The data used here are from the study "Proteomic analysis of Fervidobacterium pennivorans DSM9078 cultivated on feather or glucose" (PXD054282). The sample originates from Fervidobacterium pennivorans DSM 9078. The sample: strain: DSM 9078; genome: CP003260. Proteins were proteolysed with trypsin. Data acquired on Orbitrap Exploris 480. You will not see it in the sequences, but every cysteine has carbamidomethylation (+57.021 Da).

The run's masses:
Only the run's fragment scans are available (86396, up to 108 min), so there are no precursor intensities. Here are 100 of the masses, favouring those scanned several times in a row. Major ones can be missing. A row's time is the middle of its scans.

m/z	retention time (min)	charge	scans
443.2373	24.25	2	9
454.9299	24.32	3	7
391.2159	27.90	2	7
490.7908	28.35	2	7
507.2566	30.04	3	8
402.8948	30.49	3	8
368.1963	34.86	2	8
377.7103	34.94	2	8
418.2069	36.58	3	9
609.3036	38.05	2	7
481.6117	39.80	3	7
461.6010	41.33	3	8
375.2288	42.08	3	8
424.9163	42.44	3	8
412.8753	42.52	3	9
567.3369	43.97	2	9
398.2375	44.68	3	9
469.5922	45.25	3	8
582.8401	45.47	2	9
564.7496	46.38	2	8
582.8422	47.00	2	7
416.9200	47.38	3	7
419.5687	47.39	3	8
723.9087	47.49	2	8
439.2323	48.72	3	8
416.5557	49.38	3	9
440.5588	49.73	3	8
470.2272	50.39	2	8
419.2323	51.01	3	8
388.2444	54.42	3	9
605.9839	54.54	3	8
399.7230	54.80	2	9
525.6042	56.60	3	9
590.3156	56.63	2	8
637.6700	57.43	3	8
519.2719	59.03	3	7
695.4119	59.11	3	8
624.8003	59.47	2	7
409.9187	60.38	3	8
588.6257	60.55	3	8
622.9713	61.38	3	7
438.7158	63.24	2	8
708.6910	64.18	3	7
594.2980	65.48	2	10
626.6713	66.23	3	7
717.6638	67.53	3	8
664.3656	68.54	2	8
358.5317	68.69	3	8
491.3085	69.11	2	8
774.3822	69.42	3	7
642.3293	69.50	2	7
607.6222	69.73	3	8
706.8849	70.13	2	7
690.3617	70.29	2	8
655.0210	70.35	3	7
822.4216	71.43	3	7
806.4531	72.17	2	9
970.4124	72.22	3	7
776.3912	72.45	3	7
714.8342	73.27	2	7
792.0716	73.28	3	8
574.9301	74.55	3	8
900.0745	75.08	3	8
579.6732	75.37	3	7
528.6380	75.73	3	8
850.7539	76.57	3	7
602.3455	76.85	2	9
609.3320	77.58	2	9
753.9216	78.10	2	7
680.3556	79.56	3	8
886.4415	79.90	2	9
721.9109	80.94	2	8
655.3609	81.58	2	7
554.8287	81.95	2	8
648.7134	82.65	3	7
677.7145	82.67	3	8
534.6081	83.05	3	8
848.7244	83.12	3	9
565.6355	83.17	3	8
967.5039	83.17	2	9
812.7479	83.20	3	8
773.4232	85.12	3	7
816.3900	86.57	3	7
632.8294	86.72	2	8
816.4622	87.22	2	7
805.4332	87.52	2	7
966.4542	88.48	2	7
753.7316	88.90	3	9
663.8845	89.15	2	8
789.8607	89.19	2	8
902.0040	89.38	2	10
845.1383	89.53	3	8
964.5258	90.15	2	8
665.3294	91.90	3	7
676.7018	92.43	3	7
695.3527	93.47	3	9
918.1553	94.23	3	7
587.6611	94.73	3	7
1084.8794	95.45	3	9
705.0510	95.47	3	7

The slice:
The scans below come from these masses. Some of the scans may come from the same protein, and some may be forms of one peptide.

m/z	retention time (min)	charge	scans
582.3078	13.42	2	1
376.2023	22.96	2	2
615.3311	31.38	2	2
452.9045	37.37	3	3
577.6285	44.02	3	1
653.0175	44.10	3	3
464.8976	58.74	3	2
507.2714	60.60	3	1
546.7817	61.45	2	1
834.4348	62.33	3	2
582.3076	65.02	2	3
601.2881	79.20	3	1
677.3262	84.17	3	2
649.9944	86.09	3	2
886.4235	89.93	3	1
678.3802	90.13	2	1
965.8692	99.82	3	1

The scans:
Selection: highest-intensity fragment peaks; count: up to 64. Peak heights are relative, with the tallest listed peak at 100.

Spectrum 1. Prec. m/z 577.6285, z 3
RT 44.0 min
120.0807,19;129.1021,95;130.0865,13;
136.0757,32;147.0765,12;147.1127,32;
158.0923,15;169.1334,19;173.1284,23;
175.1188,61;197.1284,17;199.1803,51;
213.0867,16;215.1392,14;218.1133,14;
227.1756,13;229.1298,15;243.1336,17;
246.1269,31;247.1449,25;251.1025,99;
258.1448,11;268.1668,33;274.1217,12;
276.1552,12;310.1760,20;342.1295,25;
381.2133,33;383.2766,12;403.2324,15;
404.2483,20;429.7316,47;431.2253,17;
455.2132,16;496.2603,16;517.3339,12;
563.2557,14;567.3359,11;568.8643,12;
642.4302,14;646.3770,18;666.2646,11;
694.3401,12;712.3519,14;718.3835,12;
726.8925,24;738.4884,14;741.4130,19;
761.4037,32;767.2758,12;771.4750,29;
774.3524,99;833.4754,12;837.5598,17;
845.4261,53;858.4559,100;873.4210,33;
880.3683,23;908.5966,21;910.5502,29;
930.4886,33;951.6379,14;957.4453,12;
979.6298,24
Annotated peaks: 129.1021: y1-H2O, 130.0865: y1-NH3, 136.0757: immonium Y, 147.1127: y1, 251.1025: a2, 258.1448: y2-H2O, 276.1552: y2, 342.1295: internal PDE, 404.2483: y3, 429.7316: y7^2, 455.2132: internal PDEL, 496.2603: internal QRPN, 517.3339: y4, 563.2557: b4, 646.3770: y5, 712.3519: internal PDELKE, 718.3835: y12-NH3^2, 726.8925: y12^2, 761.4037: y6, 774.3524: b6, 845.4261: a7, 858.4559: y7, 873.4210: b7
Assignment: DYQRPNVPDELKEK, 99%

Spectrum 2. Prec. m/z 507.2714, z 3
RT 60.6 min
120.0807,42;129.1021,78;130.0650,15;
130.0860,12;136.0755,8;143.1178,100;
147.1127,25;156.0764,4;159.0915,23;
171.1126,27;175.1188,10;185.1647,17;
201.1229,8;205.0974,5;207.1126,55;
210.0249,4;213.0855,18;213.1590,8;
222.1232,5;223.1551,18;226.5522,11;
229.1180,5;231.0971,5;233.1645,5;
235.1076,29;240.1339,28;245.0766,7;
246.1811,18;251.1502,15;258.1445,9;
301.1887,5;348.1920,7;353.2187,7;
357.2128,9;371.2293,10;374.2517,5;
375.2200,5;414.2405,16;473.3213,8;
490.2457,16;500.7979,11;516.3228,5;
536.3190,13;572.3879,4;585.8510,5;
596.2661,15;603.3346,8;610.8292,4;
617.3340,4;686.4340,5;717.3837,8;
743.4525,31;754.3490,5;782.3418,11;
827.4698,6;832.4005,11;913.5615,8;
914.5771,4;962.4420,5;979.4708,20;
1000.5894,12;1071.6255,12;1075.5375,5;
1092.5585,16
Annotated peaks: 120.0807: immonium F, 129.1021: y1-H2O, 130.0860: y1-NH3, 143.1178: a2, 147.1127: y1, 171.1126: b2, 246.1811: y2, 353.2187: internal EKL-H2O, 357.2128: y3-H2O, 371.2293: internal EKL, 375.2200: y3, 490.2457: y4, 603.3346: y5, 610.8292: y10^2, 717.3837: y6, 832.4005: y7, 962.4420: y8-NH3, 979.4708: y8, 1075.5375: y9-NH3, 1092.5585: y9
Assignment: AVEKLFDNLDEVK, 99%
Probable second peptide in the scan: SFIVASGIGNVVAKR, 3+, precursor 506.63. Ions: 175.1188: y1, 235.1076: b2, 348.1920: b3, 374.2517: y3, 473.3213: y4, 572.3879: y5, 686.4340: y6, 743.4525: y7, 913.5615: y9, 1000.5894: y10, 1071.6255: y11

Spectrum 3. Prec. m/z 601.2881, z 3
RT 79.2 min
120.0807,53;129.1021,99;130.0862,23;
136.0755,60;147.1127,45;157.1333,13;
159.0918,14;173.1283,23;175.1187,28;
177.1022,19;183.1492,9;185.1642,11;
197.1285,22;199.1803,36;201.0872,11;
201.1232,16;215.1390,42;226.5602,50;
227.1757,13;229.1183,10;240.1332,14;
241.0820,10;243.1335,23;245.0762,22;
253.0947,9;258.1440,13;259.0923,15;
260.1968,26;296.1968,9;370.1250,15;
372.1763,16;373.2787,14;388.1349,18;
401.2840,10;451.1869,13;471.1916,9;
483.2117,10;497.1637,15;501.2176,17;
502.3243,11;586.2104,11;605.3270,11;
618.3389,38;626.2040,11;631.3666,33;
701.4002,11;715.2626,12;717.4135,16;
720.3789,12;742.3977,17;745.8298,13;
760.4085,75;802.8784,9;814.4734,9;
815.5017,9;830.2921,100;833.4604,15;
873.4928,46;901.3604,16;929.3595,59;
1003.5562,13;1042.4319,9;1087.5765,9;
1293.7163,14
Annotated peaks: 120.0807: immonium F, 129.1021: y1-H2O, 130.0862: y1-NH3, 147.1127: y1, 177.1022: a2, 260.1968: y2, 370.1250: internal EEE-H2O, 372.1763: internal LEE, 373.2787: y3, 388.1349: internal EEE, 471.1916: b4, 497.1637: internal HDED, 501.2176: internal LEEE, 502.3243: y4, 631.3666: y5, 715.2626: b6, 742.3977: y6-H2O, 760.4085: y6, 830.2921: b7, 873.4928: y7, 901.3604: a8, 929.3595: b8, 1042.4319: b9, 1087.5765: y9
Assignment: GFEHDEDVLEEELLK, 99%

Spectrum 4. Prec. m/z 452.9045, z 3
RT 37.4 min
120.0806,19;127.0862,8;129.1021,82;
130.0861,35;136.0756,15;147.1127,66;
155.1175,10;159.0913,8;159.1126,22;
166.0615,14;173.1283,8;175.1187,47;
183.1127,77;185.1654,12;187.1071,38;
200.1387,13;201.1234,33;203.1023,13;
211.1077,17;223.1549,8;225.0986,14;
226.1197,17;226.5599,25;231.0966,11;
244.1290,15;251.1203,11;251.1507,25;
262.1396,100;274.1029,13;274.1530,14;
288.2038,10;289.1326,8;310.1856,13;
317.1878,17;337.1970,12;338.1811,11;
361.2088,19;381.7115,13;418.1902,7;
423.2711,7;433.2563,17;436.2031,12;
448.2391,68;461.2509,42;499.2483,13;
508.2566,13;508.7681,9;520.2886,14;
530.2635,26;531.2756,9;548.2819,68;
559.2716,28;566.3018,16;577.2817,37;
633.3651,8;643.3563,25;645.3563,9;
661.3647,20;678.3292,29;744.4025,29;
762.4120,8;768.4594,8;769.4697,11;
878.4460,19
Annotated peaks: 129.1021: y1-H2O, 130.0861: y1-NH3, 147.1127: y1, 159.1126: internal SV-CO, 187.1071: internal SV, 201.1234: a2, 203.1023: internal TE-CO, 211.1077: b2-H2O, 223.1549: internal IH-CO, 225.0986: internal HS, 231.0966: internal TE, 244.1290: y2-H2O, 251.1507: internal IH, 262.1396: y2, 338.1811: internal IHS, 361.2088: y3, 381.7115: b7-H2O^2, 448.2391: y4, 461.2509: b4-H2O, 499.2483: y9-H2O^2, 508.2566: y9^2, 548.2819: b10^2, 559.2716: y5-H2O, 577.2817: y5, 661.3647: b6-H2O, 678.3292: y6, 762.4120: b7-H2O, 878.4460: y8
Assignment: EVIHSLTESVDK, 99%

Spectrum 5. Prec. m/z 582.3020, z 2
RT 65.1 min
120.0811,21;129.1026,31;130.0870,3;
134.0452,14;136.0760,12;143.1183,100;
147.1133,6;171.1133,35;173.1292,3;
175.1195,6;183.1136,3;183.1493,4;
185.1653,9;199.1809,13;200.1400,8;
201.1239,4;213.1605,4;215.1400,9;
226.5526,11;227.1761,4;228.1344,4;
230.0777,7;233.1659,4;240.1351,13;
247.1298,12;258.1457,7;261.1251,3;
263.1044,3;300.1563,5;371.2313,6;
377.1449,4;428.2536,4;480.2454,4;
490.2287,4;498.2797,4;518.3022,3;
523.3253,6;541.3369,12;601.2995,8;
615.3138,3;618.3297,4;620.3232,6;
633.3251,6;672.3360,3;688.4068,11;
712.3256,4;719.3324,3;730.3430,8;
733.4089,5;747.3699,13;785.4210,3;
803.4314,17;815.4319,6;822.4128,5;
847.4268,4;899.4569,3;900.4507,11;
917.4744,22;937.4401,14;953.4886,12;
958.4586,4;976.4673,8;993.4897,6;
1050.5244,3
Compared with scan 2, the neutral mass is about 356.20 Da lighter. Shared peaks include scan 2's b2. Shifted by that mass: that scan's y4 to 134.0452 (y1 here), y5 to 247.1298 (y2 here).
Annotated peaks: 120.0811: immonium F, 134.0452: y1, 143.1183: a2, 171.1133: b2, 200.1400: internal NL-CO, 228.1344: internal NL, 230.0777: internal DN, 240.1351: internal EK-H2O, 247.1298: y2, 258.1457: internal EK, 263.1044: internal FD, 300.1563: b3, 371.2313: internal EKL, 377.1449: internal FDN, 428.2536: b4, 490.2287: internal LFDN, 518.3022: internal EKLF, 523.3253: b5-H2O, 541.3369: b5, 688.4068: b6, 719.3324: y6-NH3, 785.4210: b7-H2O, 803.4314: b7, 847.4268: y7-NH3, 899.4569: b8-H2O, 900.4507: b8-NH3, 917.4744: b8, 976.4673: y8-NH3, 993.4897: y8
Assignment: AVEKLFDNLD, 99%

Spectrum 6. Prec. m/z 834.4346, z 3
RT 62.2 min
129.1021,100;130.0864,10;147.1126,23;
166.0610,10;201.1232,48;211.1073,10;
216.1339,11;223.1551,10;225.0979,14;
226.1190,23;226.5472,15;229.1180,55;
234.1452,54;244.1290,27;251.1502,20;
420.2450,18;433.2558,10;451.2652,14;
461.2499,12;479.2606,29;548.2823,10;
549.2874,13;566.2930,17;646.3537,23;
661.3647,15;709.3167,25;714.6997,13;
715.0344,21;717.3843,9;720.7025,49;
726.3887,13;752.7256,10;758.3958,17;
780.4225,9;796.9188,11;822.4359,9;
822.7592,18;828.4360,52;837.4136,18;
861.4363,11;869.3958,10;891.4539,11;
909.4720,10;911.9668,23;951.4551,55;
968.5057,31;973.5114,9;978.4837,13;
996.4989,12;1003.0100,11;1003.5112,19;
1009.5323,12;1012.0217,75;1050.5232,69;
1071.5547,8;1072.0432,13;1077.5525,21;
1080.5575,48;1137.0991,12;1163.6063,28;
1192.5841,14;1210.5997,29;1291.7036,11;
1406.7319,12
Compared with scan 4, the neutral mass is about 1144.59 Da heavier. Shared peaks include scan 4's b10^2 and y1. Shifted by that mass, divided by the ion's charge: that scan's y2 to 1406.7319 (y12 here), y9^2 to 1080.5575 (y19^2 here).
Annotated peaks: 129.1021: y1-H2O, 130.0864: y1-NH3, 147.1126: y1, 201.1232: a2, 211.1073: b2-H2O, 216.1339: y2-H2O, 223.1551: internal IH-CO, 225.0979: internal HS, 229.1180: b2, 234.1452: y2, 244.1290: internal DK, 251.1502: internal IH, 420.2450: y4, 451.2652: a4, 461.2499: b4-H2O, 479.2606: b4, 548.2823: b10^2, 549.2874: y5, 566.2930: b5, 646.3537: y11^2, 661.3647: b6-H2O, 709.3167: y6, 717.3843: b13-H2O^2, 720.7025: y19^3, 726.3887: b13^2, 758.3958: y20^3, 780.4225: b7, 796.9188: y14^2, 828.4360: prec-H2O^3, 837.4136: y7, 861.4363: y15^2, 891.4539: b8-H2O, 909.4720: b8, 911.9668: y16^2, 951.4551: y8, 968.5057: y17^2, 978.4837: b9-H2O, 996.4989: b9, 1003.0100: y18-H2O^2, 1003.5112: y18-NH3^2, 1012.0217: y18^2, 1050.5232: y9, 1071.5547: y19-H2O^2, 1072.0432: y19-NH3^2, 1077.5525: b10-H2O, 1080.5575: y19^2, 1137.0991: y20^2, 1163.6063: y10, 1192.5841: b11-H2O, 1210.5997: b11, 1291.7036: y11, 1406.7319: y12
Assignment: EVIHSLTESVDKIVNKCESVSK, 99%

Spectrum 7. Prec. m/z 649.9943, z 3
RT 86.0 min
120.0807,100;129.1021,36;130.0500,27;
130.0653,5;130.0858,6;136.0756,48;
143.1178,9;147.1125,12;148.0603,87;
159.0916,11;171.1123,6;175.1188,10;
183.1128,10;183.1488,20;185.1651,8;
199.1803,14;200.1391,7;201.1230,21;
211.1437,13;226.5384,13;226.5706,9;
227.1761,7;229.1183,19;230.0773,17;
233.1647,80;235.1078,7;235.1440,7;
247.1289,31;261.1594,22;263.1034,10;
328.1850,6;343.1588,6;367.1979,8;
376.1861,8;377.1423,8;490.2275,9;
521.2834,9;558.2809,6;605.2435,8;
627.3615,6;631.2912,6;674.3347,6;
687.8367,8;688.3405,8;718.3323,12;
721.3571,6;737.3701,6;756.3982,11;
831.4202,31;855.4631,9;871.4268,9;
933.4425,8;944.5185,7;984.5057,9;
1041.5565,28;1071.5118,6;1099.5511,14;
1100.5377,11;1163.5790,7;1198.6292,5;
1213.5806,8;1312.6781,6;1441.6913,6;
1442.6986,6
Annotated peaks: 120.0807: immonium F, 130.0500: y1-H2O, 136.0756: immonium Y, 148.0603: y1, 229.1183: y2-H2O, 230.0773: internal DN, 233.1647: a2, 235.1078: internal FD-CO, 247.1289: y2, 261.1594: b2, 263.1034: internal FD, 328.1850: internal VVE, 343.1588: internal DNL, 376.1861: b3, 377.1423: internal FDN, 490.2275: b4, 687.8367: b11^2, 688.3405: b11^2 iso1, 718.3323: b6, 721.3571: y12-NH3^2, 737.3701: y6, 984.5057: y8-H2O
Assignment: LFDNLDEVKHYVVEVE, 99%

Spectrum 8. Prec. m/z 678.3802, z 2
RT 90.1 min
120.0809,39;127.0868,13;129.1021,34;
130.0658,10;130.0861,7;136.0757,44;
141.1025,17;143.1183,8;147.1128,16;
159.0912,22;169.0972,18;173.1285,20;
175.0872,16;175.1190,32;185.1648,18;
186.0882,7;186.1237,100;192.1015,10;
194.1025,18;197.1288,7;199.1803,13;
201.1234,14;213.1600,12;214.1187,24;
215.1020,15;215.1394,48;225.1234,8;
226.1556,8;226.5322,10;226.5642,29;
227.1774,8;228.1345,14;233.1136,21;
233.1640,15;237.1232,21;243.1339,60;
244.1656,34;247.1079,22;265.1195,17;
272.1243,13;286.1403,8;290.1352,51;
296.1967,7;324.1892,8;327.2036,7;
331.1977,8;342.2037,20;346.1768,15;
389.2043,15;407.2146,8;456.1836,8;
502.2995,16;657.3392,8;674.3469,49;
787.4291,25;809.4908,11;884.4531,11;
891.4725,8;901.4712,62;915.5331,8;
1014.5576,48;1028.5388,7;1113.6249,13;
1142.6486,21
Annotated peaks: 175.1190: y1, 215.1394: a2, 225.1234: b2-H2O, 243.1339: b2, 286.1403: internal IGD, 324.1892: b3-H2O, 327.2036: internal VIN, 342.2037: b3, 502.2995: y4, 674.3469: y6, 787.4291: y7, 884.4531: y8-NH3, 901.4712: y8, 1014.5576: y9, 1113.6249: y10
Assignment: ELVINIGDIVDR, 99%

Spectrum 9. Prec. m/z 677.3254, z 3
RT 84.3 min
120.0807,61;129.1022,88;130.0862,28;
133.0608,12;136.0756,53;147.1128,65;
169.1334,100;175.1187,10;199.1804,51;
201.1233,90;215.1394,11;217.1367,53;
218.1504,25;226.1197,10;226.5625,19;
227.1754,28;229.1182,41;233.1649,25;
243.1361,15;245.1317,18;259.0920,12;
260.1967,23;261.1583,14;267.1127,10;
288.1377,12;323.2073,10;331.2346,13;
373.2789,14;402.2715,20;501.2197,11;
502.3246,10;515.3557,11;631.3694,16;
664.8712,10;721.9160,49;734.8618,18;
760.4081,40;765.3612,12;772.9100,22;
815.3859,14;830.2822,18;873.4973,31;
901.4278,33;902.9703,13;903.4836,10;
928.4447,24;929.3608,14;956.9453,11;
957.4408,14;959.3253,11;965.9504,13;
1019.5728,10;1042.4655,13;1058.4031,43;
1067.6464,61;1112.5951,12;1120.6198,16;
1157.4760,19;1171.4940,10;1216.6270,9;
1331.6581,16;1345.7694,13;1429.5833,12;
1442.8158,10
Against scan 3, the neutral mass is about 228.11 Da heavier. The peaks in common include that scan's y1, y2, y3, y4, y5, y6 and y7. Shifted by that mass: scan 3's b7 to 1058.4031 (b9 here), b8 to 1157.4760 (b10 here).
Annotated peaks: 120.0807: immonium F, 129.1022: y1-H2O, 130.0862: y1-NH3, 147.1128: y1, 201.1233: a2, 229.1182: b2, 260.1967: y2, 373.2789: y3, 501.2197: internal LEEE, 502.3246: y4, 631.3694: y5, 734.8618: y12^2, 760.4081: y6, 873.4973: y7, 901.4278: y15^2, 956.9453: y16-H2O^2, 957.4408: y16-NH3^2, 965.9504: y16^2, 1058.4031: b9, 1157.4760: b10, 1216.6270: y10, 1331.6581: y11
Assignment: VEGFEHDEDVLEEELLK, 99%

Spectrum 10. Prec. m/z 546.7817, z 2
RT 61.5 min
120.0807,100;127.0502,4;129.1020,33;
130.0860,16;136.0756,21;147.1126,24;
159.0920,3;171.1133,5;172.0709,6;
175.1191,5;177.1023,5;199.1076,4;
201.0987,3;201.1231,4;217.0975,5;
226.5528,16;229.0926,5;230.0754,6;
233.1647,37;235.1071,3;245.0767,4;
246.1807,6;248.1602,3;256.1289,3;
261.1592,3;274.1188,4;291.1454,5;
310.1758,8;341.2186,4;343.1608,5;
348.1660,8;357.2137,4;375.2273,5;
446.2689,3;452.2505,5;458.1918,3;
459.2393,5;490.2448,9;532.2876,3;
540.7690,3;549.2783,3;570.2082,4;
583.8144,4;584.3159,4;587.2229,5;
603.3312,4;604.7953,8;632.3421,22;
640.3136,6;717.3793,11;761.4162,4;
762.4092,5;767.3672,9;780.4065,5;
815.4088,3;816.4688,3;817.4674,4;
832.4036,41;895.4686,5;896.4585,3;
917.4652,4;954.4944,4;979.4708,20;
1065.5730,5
Relative to scan 2, this peptide measures about 427.24 Da lighter. Shared peaks include scan 2's y1, y2, y3, y4, y5, y6, y7 and y8.
Annotated peaks: 120.0807: immonium F, 129.1020: y1-H2O, 130.0860: y1-NH3, 147.1126: y1, 230.0754: internal DN, 233.1647: a2, 245.0767: internal DE, 246.1807: y2, 261.1592: b2, 343.1608: internal DNL, 357.2137: y3-H2O, 375.2273: y3, 490.2448: y4, 603.3312: y5, 717.3793: y6, 832.4036: y7, 979.4708: y8
Assignment: LFDNLDEVK, 99%
Probable second peptide in the scan: GGGGFPTGLKWEAAYK, 3+, precursor 546.95. Ions: 172.0709: b3, 229.0926: b4, 310.1758: y2, 452.2505: y4, 767.3672: y6, 895.4686: y7, 1065.5730: y9

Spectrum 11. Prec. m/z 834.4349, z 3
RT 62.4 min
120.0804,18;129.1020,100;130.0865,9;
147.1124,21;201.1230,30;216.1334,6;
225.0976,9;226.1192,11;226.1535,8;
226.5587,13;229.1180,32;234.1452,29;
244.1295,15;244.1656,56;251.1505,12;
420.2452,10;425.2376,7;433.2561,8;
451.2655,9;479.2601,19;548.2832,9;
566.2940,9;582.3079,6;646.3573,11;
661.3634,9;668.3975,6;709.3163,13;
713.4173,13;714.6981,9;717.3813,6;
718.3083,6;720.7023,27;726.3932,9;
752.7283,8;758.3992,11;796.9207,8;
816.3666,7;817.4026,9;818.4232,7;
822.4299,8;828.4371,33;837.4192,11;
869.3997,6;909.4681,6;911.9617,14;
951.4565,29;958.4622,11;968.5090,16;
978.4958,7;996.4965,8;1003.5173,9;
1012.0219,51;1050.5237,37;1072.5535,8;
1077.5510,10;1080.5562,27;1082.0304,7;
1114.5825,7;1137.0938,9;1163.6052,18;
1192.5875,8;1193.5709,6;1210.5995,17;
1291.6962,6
The same precursor as scan 6 and at about the same time. Recurring here: scan 6's y14^2, y16^2, y17^2, y18^2, y19^2, y19^3, y20^2 and y20^3.
Annotated peaks: 129.1020: y1-H2O, 130.0865: y1-NH3, 147.1124: y1, 201.1230: a2, 216.1334: y2-H2O, 225.0976: internal HS, 229.1180: b2, 234.1452: y2, 244.1295: internal DK, 251.1505: internal IH, 420.2452: y4, 451.2655: a4, 479.2601: b4, 548.2832: b10^2, 566.2940: b5, 582.3079: y10^2, 646.3573: y11^2, 661.3634: b6-H2O, 709.3163: y6, 717.3813: b13-H2O^2, 720.7023: y19^3, 726.3932: b13^2, 758.3992: y20^3, 796.9207: y14^2, 828.4371: prec-H2O^3, 837.4192: y7, 909.4681: b8, 911.9617: y16^2, 951.4565: y8, 968.5090: y17^2, 978.4958: b9-H2O, 996.4965: b9, 1003.5173: y18-NH3^2, 1012.0219: y18^2, 1050.5237: y9, 1077.5510: b10-H2O, 1080.5562: y19^2, 1137.0938: y20^2, 1163.6052: y10, 1192.5875: b11-H2O, 1210.5995: b11, 1291.6962: y11
Assignment: EVIHSLTESVDKIVNKCESVSK, 99%

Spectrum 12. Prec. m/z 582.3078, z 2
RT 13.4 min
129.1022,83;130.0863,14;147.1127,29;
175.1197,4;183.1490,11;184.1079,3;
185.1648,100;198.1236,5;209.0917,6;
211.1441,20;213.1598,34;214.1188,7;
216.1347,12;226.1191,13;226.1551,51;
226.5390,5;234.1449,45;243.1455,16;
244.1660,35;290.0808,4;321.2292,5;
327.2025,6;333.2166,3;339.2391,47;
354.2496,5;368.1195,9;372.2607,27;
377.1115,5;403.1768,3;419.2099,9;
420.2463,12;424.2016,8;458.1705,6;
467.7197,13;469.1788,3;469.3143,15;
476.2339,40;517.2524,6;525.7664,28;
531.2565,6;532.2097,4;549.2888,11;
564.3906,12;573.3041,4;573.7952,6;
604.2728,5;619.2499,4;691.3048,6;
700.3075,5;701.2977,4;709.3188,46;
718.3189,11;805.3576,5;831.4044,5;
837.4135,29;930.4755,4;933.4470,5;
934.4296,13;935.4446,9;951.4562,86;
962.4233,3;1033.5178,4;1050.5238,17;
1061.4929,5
Relative to scan 6, this peptide measures about 1337.68 Da lighter. The peaks in common include that scan's y1, y2, y4, y5, y6, y7, y8 and y9.
Annotated peaks: 129.1022: y1-H2O, 130.0863: y1-NH3, 147.1127: y1, 185.1648: a2, 213.1598: b2, 214.1188: internal VN, 216.1347: y2-H2O, 234.1449: y2, 243.1455: internal NK, 290.0808: internal CE, 327.2025: b3, 333.2166: y3, 377.1115: internal CES, 403.1768: internal NKC, 419.2099: y7^2, 420.2463: y4, 467.7197: y8-NH3^2, 476.2339: y8^2, 517.2524: y9-NH3^2, 525.7664: y9^2, 549.2888: y5, 573.3041: prec-H2O^2, 573.7952: prec-NH3^2, 691.3048: y6-H2O, 709.3188: y6, 831.4044: b7, 837.4135: y7, 930.4755: b8, 933.4470: y8-H2O, 934.4296: y8-NH3, 951.4562: y8, 1050.5238: y9
Assignment: IVNKCESVSK, 99%

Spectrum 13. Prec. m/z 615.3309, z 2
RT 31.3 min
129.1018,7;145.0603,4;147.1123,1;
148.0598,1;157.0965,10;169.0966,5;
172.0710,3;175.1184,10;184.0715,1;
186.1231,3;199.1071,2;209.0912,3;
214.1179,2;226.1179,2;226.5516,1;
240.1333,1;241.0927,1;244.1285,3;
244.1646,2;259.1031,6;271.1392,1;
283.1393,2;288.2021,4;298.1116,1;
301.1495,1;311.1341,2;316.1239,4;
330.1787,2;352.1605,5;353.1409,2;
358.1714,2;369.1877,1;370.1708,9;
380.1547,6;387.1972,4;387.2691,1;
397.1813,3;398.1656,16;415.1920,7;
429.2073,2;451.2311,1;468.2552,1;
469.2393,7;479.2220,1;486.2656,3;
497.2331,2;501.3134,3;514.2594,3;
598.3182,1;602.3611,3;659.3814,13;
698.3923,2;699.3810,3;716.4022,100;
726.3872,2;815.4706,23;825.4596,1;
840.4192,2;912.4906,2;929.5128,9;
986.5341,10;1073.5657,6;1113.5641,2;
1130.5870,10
Annotated peaks: 129.1018: a2, 145.0603: internal GS, 157.0965: b2, 172.0710: internal GN, 175.1184: y1, 186.1231: internal NV-CO, 214.1179: internal NV, 226.1179: b3-H2O, 241.0927: internal SGN-H2O, 244.1285: b3, 259.1031: internal SGN, 271.1392: internal GNV, 283.1393: b4-H2O, 288.2021: y2, 301.1495: b4, 316.1239: internal GSGN, 358.1714: internal SGNV, 387.1972: a5, 387.2691: y3, 397.1813: b5-H2O, 398.1656: b5-NH3, 415.1920: b5, 486.2656: a6, 497.2331: b6-NH3, 501.3134: y4, 514.2594: b6, 602.3611: y5, 659.3814: y6, 698.3923: y7-H2O, 699.3810: y7-NH3, 716.4022: y7, 815.4706: y8, 912.4906: y9-NH3, 929.5128: y9, 986.5341: y10, 1073.5657: y11, 1113.5641: y12-NH3, 1130.5870: y12
Assignment: VGSGNVGGTNVLR, 99%

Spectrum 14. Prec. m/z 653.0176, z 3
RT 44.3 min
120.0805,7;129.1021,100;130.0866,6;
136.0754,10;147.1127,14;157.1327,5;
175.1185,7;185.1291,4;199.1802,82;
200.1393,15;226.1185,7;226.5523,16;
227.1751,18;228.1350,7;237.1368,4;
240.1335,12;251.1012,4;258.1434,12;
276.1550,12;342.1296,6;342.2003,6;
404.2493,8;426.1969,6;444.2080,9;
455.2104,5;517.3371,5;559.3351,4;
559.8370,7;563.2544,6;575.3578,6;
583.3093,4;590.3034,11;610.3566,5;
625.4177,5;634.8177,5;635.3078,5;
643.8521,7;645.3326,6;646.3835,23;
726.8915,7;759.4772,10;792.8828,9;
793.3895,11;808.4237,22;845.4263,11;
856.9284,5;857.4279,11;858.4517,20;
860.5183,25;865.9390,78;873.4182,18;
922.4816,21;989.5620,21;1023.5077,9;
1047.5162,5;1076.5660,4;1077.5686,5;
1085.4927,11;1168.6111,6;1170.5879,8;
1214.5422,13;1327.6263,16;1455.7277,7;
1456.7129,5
Against scan 1, this peptide measures about 226.17 Da heavier. The peaks in common include that scan's y1, y2, y3, y4, y5, y7 and y12^2.
Annotated peaks: 129.1021: y1-H2O, 130.0866: y1-NH3, 136.0754: immonium Y, 147.1127: y1, 199.1802: a2, 227.1751: b2, 258.1434: y2-H2O, 276.1550: y2, 342.1296: internal PDE, 342.2003: b3, 404.2493: y3, 426.1969: internal NVPD, 455.2104: internal PDEL, 517.3371: y4, 563.2544: internal DYQR, 583.3093: internal PDELK, 590.3034: b10-NH3^2, 646.3835: y5, 726.8915: y12^2, 808.4237: y13^2, 856.9284: y14-H2O^2, 857.4279: y14-NH3^2, 858.4517: y7, 865.9390: y14^2, 922.4816: y15^2, 1168.6111: y10
Assignment: IIDYQRPNVPDELKEK, 99%

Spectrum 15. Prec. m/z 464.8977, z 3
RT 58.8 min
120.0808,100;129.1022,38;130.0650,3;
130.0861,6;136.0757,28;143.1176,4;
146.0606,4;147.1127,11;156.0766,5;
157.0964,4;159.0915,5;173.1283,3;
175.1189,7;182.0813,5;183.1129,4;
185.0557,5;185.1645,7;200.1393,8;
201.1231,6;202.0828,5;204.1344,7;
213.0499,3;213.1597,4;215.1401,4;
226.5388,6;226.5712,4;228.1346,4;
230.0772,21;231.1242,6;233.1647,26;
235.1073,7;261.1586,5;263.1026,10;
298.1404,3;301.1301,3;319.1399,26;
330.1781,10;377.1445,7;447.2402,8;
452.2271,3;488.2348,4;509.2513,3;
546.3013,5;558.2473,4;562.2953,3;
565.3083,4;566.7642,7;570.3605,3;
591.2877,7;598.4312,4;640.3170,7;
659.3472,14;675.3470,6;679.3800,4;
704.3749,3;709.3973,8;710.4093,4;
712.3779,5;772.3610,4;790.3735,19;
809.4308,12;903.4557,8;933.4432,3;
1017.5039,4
Against scan 10, the neutral mass is about 300.12 Da heavier. Shared peaks include scan 10's b2. Shifted by that mass: scan 10's y1 to 447.2402 (y3 here), y2 to 546.3013 (y4 here), y3 to 675.3470 (y5 here), y4 to 790.3735 (y6 here), y5 to 903.4557 (y7 here).
Annotated peaks: 120.0808: immonium F, 136.0757: immonium Y, 182.0813: y1, 200.1393: internal NL-CO, 202.0828: internal DN-CO, 228.1346: internal NL, 230.0772: internal DN, 233.1647: a2, 235.1073: internal FD-CO, 261.1586: b2, 263.1026: internal FD, 301.1301: y2-H2O, 319.1399: y2, 377.1445: internal FDN, 447.2402: y3, 452.2271: y7^2, 509.2513: y8^2, 546.3013: y4, 558.2473: y9-NH3^2, 566.7642: y9^2, 675.3470: y5, 772.3610: y6-H2O, 790.3735: y6, 903.4557: y7, 1017.5039: y8
Assignment: LFDNLDEVKHY, 99%

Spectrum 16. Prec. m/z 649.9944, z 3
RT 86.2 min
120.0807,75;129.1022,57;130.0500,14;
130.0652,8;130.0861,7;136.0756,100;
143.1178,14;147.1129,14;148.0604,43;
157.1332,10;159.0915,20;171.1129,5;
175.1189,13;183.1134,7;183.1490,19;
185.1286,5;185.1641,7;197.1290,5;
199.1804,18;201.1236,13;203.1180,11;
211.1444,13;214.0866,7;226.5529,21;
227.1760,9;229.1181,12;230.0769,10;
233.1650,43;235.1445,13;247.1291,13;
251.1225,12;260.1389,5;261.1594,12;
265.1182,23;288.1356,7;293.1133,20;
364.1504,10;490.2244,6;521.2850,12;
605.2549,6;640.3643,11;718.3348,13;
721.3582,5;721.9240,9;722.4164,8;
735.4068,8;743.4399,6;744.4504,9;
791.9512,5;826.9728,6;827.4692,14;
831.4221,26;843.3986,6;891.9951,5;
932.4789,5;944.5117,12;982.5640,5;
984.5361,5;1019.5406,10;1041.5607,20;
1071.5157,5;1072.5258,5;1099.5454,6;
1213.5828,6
Same precursor as scan 7 and at about the same time. Shared peaks include that scan's b2, b4, b6, y1 and y2.
Annotated peaks: 120.0807: immonium F, 130.0500: y1-H2O, 136.0756: immonium Y, 148.0604: y1, 229.1181: y2-H2O, 233.1650: a2, 247.1291: y2, 261.1594: b2, 490.2244: b4, 718.3348: b6, 721.3582: y12-NH3^2
Assignment: LFDNLDEVKHYVVEVE, 75%

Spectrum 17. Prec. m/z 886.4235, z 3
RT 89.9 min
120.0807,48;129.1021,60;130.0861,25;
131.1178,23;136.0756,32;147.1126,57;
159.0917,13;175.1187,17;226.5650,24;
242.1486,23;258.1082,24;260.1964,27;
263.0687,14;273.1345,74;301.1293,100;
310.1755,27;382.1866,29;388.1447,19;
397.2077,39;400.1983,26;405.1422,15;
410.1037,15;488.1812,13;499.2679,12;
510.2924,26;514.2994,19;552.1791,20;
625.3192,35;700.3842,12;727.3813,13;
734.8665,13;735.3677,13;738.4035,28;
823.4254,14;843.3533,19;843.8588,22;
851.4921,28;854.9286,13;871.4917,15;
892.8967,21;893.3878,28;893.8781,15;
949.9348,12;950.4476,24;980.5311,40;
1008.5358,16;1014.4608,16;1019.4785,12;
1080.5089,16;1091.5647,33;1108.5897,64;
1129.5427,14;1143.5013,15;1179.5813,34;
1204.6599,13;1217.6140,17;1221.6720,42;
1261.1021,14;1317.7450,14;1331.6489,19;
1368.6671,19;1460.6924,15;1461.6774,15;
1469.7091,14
Compared with scan 9, the neutral mass is about 627.29 Da heavier. Recurring here: that scan's y1, y2, y11 and y12^2.
Annotated peaks: 120.0807: immonium F, 129.1021: y1-H2O, 130.0861: y1-NH3, 136.0756: immonium Y, 147.1126: y1, 260.1964: y2, 273.1345: a2, 301.1293: b2, 382.1866: b3-H2O, 400.1983: b3, 499.2679: b4, 727.3813: b6, 734.8665: y12^2, 735.3677: y12^2 iso1, 843.3533: b14^2, 843.8588: b14^2 iso1, 892.8967: b15^2, 1129.5427: y19^2, 1331.6489: y11
Assignment: HYVVEVEGFEHDEDVLEEELLK, 90%
Probable second peptide in the scan: AADM(+15.99)M(+15.99)IQELLDLSYK, 2+, precursor 886.93. Ions: 258.1082: b3, 310.1755: y2, 397.2077: y3, 405.1422: b4, 510.2924: y4, 552.1791: b5, 625.3192: y5, 738.4035: y6, 851.4921: y7, 980.5311: y8, 1108.5897: y9, 1221.6720: y10

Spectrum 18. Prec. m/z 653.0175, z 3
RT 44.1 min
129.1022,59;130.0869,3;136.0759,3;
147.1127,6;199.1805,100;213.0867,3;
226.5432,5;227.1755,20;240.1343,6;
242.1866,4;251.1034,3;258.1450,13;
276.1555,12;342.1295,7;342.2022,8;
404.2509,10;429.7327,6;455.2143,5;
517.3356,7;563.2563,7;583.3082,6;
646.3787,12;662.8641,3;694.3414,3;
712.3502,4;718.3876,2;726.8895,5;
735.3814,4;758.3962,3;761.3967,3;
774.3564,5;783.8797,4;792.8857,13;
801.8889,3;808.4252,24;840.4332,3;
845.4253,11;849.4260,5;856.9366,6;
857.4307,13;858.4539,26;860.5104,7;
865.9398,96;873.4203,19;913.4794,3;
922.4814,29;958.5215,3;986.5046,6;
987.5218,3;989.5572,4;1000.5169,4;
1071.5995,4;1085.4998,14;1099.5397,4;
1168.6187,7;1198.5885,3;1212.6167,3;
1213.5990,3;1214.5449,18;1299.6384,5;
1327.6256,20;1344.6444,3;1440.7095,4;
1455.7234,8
Same precursor as scan 14 and at about the same time. The peaks in common include that scan's y4, y5, y7, y10, y12^2, y13^2, y14^2 and y15^2.
Annotated peaks: 129.1022: y1-H2O, 130.0869: y1-NH3, 136.0759: immonium Y, 147.1127: y1, 199.1805: a2, 213.0867: internal PD, 227.1755: b2, 242.1866: internal LK, 258.1450: y2-H2O, 276.1555: y2, 342.1295: internal PDE, 342.2022: b3, 404.2509: y3, 429.7327: y7^2, 455.2143: internal PDEL, 517.3356: y4, 563.2563: internal DYQR, 583.3082: internal PDELK, 646.3787: y5, 662.8641: y11^2, 712.3502: b12-NH3^2, 718.3876: y12-NH3^2, 726.8895: y12^2, 761.3967: y6, 808.4252: y13^2, 856.9366: y14-H2O^2, 857.4307: y14-NH3^2, 858.4539: y7, 865.9398: y14^2, 913.4794: y15-H2O^2, 922.4814: y15^2, 1000.5169: b8, 1168.6187: y10, 1440.7095: b12
Assignment: IIDYQRPNVPDELKEK, 99%

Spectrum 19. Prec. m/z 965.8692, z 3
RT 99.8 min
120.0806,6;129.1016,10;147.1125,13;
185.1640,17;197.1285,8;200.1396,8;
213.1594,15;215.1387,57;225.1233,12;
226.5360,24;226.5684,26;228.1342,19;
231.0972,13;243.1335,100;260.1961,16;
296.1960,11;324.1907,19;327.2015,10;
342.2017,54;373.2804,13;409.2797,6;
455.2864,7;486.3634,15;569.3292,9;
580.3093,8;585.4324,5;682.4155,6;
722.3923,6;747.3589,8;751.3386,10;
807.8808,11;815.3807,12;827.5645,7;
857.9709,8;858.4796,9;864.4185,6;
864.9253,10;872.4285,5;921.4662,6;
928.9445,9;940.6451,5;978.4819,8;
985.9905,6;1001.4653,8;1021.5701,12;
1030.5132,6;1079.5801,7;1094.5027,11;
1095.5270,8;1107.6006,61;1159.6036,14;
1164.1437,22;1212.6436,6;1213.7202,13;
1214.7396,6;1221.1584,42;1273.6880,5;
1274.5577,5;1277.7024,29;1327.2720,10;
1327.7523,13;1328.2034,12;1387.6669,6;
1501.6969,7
Annotated peaks: 129.1016: y1-H2O, 147.1125: y1, 185.1640: internal LV-CO, 200.1396: internal IN-CO, 213.1594: internal LV, 215.1387: a2, 225.1233: b2-H2O, 228.1342: internal IN, 231.0972: internal TE, 243.1335: b2, 260.1961: y2, 324.1907: b3-H2O, 327.2015: internal VIN, 342.2017: b3, 373.2804: y3, 455.2864: b4, 486.3634: y4, 569.3292: b5, 585.4324: y5, 682.4155: b6, 827.5645: y7, 940.6451: y8, 978.4819: b18^2, 1021.5701: y18^2, 1107.6006: y20^2, 1164.1437: y21^2, 1212.6436: y22-NH3^2, 1221.1584: y22^2, 1277.7024: y23^2
Assignment: ELVINIGDIVDRTEDASDILEVLLLK, 99%

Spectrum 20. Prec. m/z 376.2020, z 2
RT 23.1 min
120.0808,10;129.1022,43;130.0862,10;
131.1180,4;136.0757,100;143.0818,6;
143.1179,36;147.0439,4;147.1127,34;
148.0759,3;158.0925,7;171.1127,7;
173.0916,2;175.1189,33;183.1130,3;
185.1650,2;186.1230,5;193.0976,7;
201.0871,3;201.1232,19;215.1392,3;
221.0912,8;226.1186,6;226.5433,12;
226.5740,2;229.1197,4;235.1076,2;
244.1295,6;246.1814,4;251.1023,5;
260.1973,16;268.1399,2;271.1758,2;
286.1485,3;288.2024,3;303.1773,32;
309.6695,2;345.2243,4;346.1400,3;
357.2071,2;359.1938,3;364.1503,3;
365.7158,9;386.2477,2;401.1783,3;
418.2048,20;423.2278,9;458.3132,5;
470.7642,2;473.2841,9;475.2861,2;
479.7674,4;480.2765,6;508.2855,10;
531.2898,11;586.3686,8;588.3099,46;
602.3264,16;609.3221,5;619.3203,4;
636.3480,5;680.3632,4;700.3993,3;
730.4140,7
Annotated peaks: 120.0808: immonium F, 129.1022: y1-H2O, 130.0862: y1-NH3, 143.0818: b2, 147.1127: y1, 244.1295: a3, 246.1814: y2, 480.2765: y4, 609.3221: y5, 680.3632: y6
Assignment: AAESFVK, 90%

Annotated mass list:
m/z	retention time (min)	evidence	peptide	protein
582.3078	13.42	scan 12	IVNKCESVSK	TIGR00153 family protein (H9UE64)
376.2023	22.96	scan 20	AAESFVK	TIGR00153 family protein (H9UE64)
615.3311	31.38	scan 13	VGSGNVGGTNVLR	plsY
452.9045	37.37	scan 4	EVIHSLTESVDK	TIGR00153 family protein (H9UE64)
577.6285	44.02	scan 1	DYQRPNVPDELKEK	TIGR00153 family protein (H9UE64)
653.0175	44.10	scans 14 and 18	IIDYQRPNVPDELKEK	TIGR00153 family protein (H9UE64)
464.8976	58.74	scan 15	LFDNLDEVKHY	TIGR00153 family protein (H9UE64)
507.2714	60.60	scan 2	AVEKLFDNLDEVK	TIGR00153 family protein (H9UE64)
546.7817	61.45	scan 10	LFDNLDEVK	TIGR00153 family protein (H9UE64)
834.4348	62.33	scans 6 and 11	EVIHSLTESVDKIVNKCESVSK	TIGR00153 family protein (H9UE64)
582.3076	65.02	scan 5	AVEKLFDNLD	TIGR00153 family protein (H9UE64)
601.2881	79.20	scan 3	GFEHDEDVLEEELLK	TIGR00153 family protein (H9UE64)
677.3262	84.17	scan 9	VEGFEHDEDVLEEELLK	TIGR00153 family protein (H9UE64)
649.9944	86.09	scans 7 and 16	LFDNLDEVKHYVVEVE	TIGR00153 family protein (H9UE64)
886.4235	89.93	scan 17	HYVVEVEGFEHDEDVLEEELLK	TIGR00153 family protein (H9UE64)
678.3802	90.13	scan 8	ELVINIGDIVDR	TIGR00153 family protein (H9UE64)
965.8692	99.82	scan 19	ELVINIGDIVDRTEDASDILEVLLLK	TIGR00153 family protein (H9UE64)

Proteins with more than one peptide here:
- Scans 1, 2, 3, 4, 5, 6, 7, 8, 9, 10, 11, 12, 14, 15, 17, 18, 19 and 20: 16 peptides of TIGR00153 family protein (Ferpe_1754, H9UE64). These scans cover residues 81-118, 129-170 and 187-212 of its 215 residues. Scan 16 may belong here too.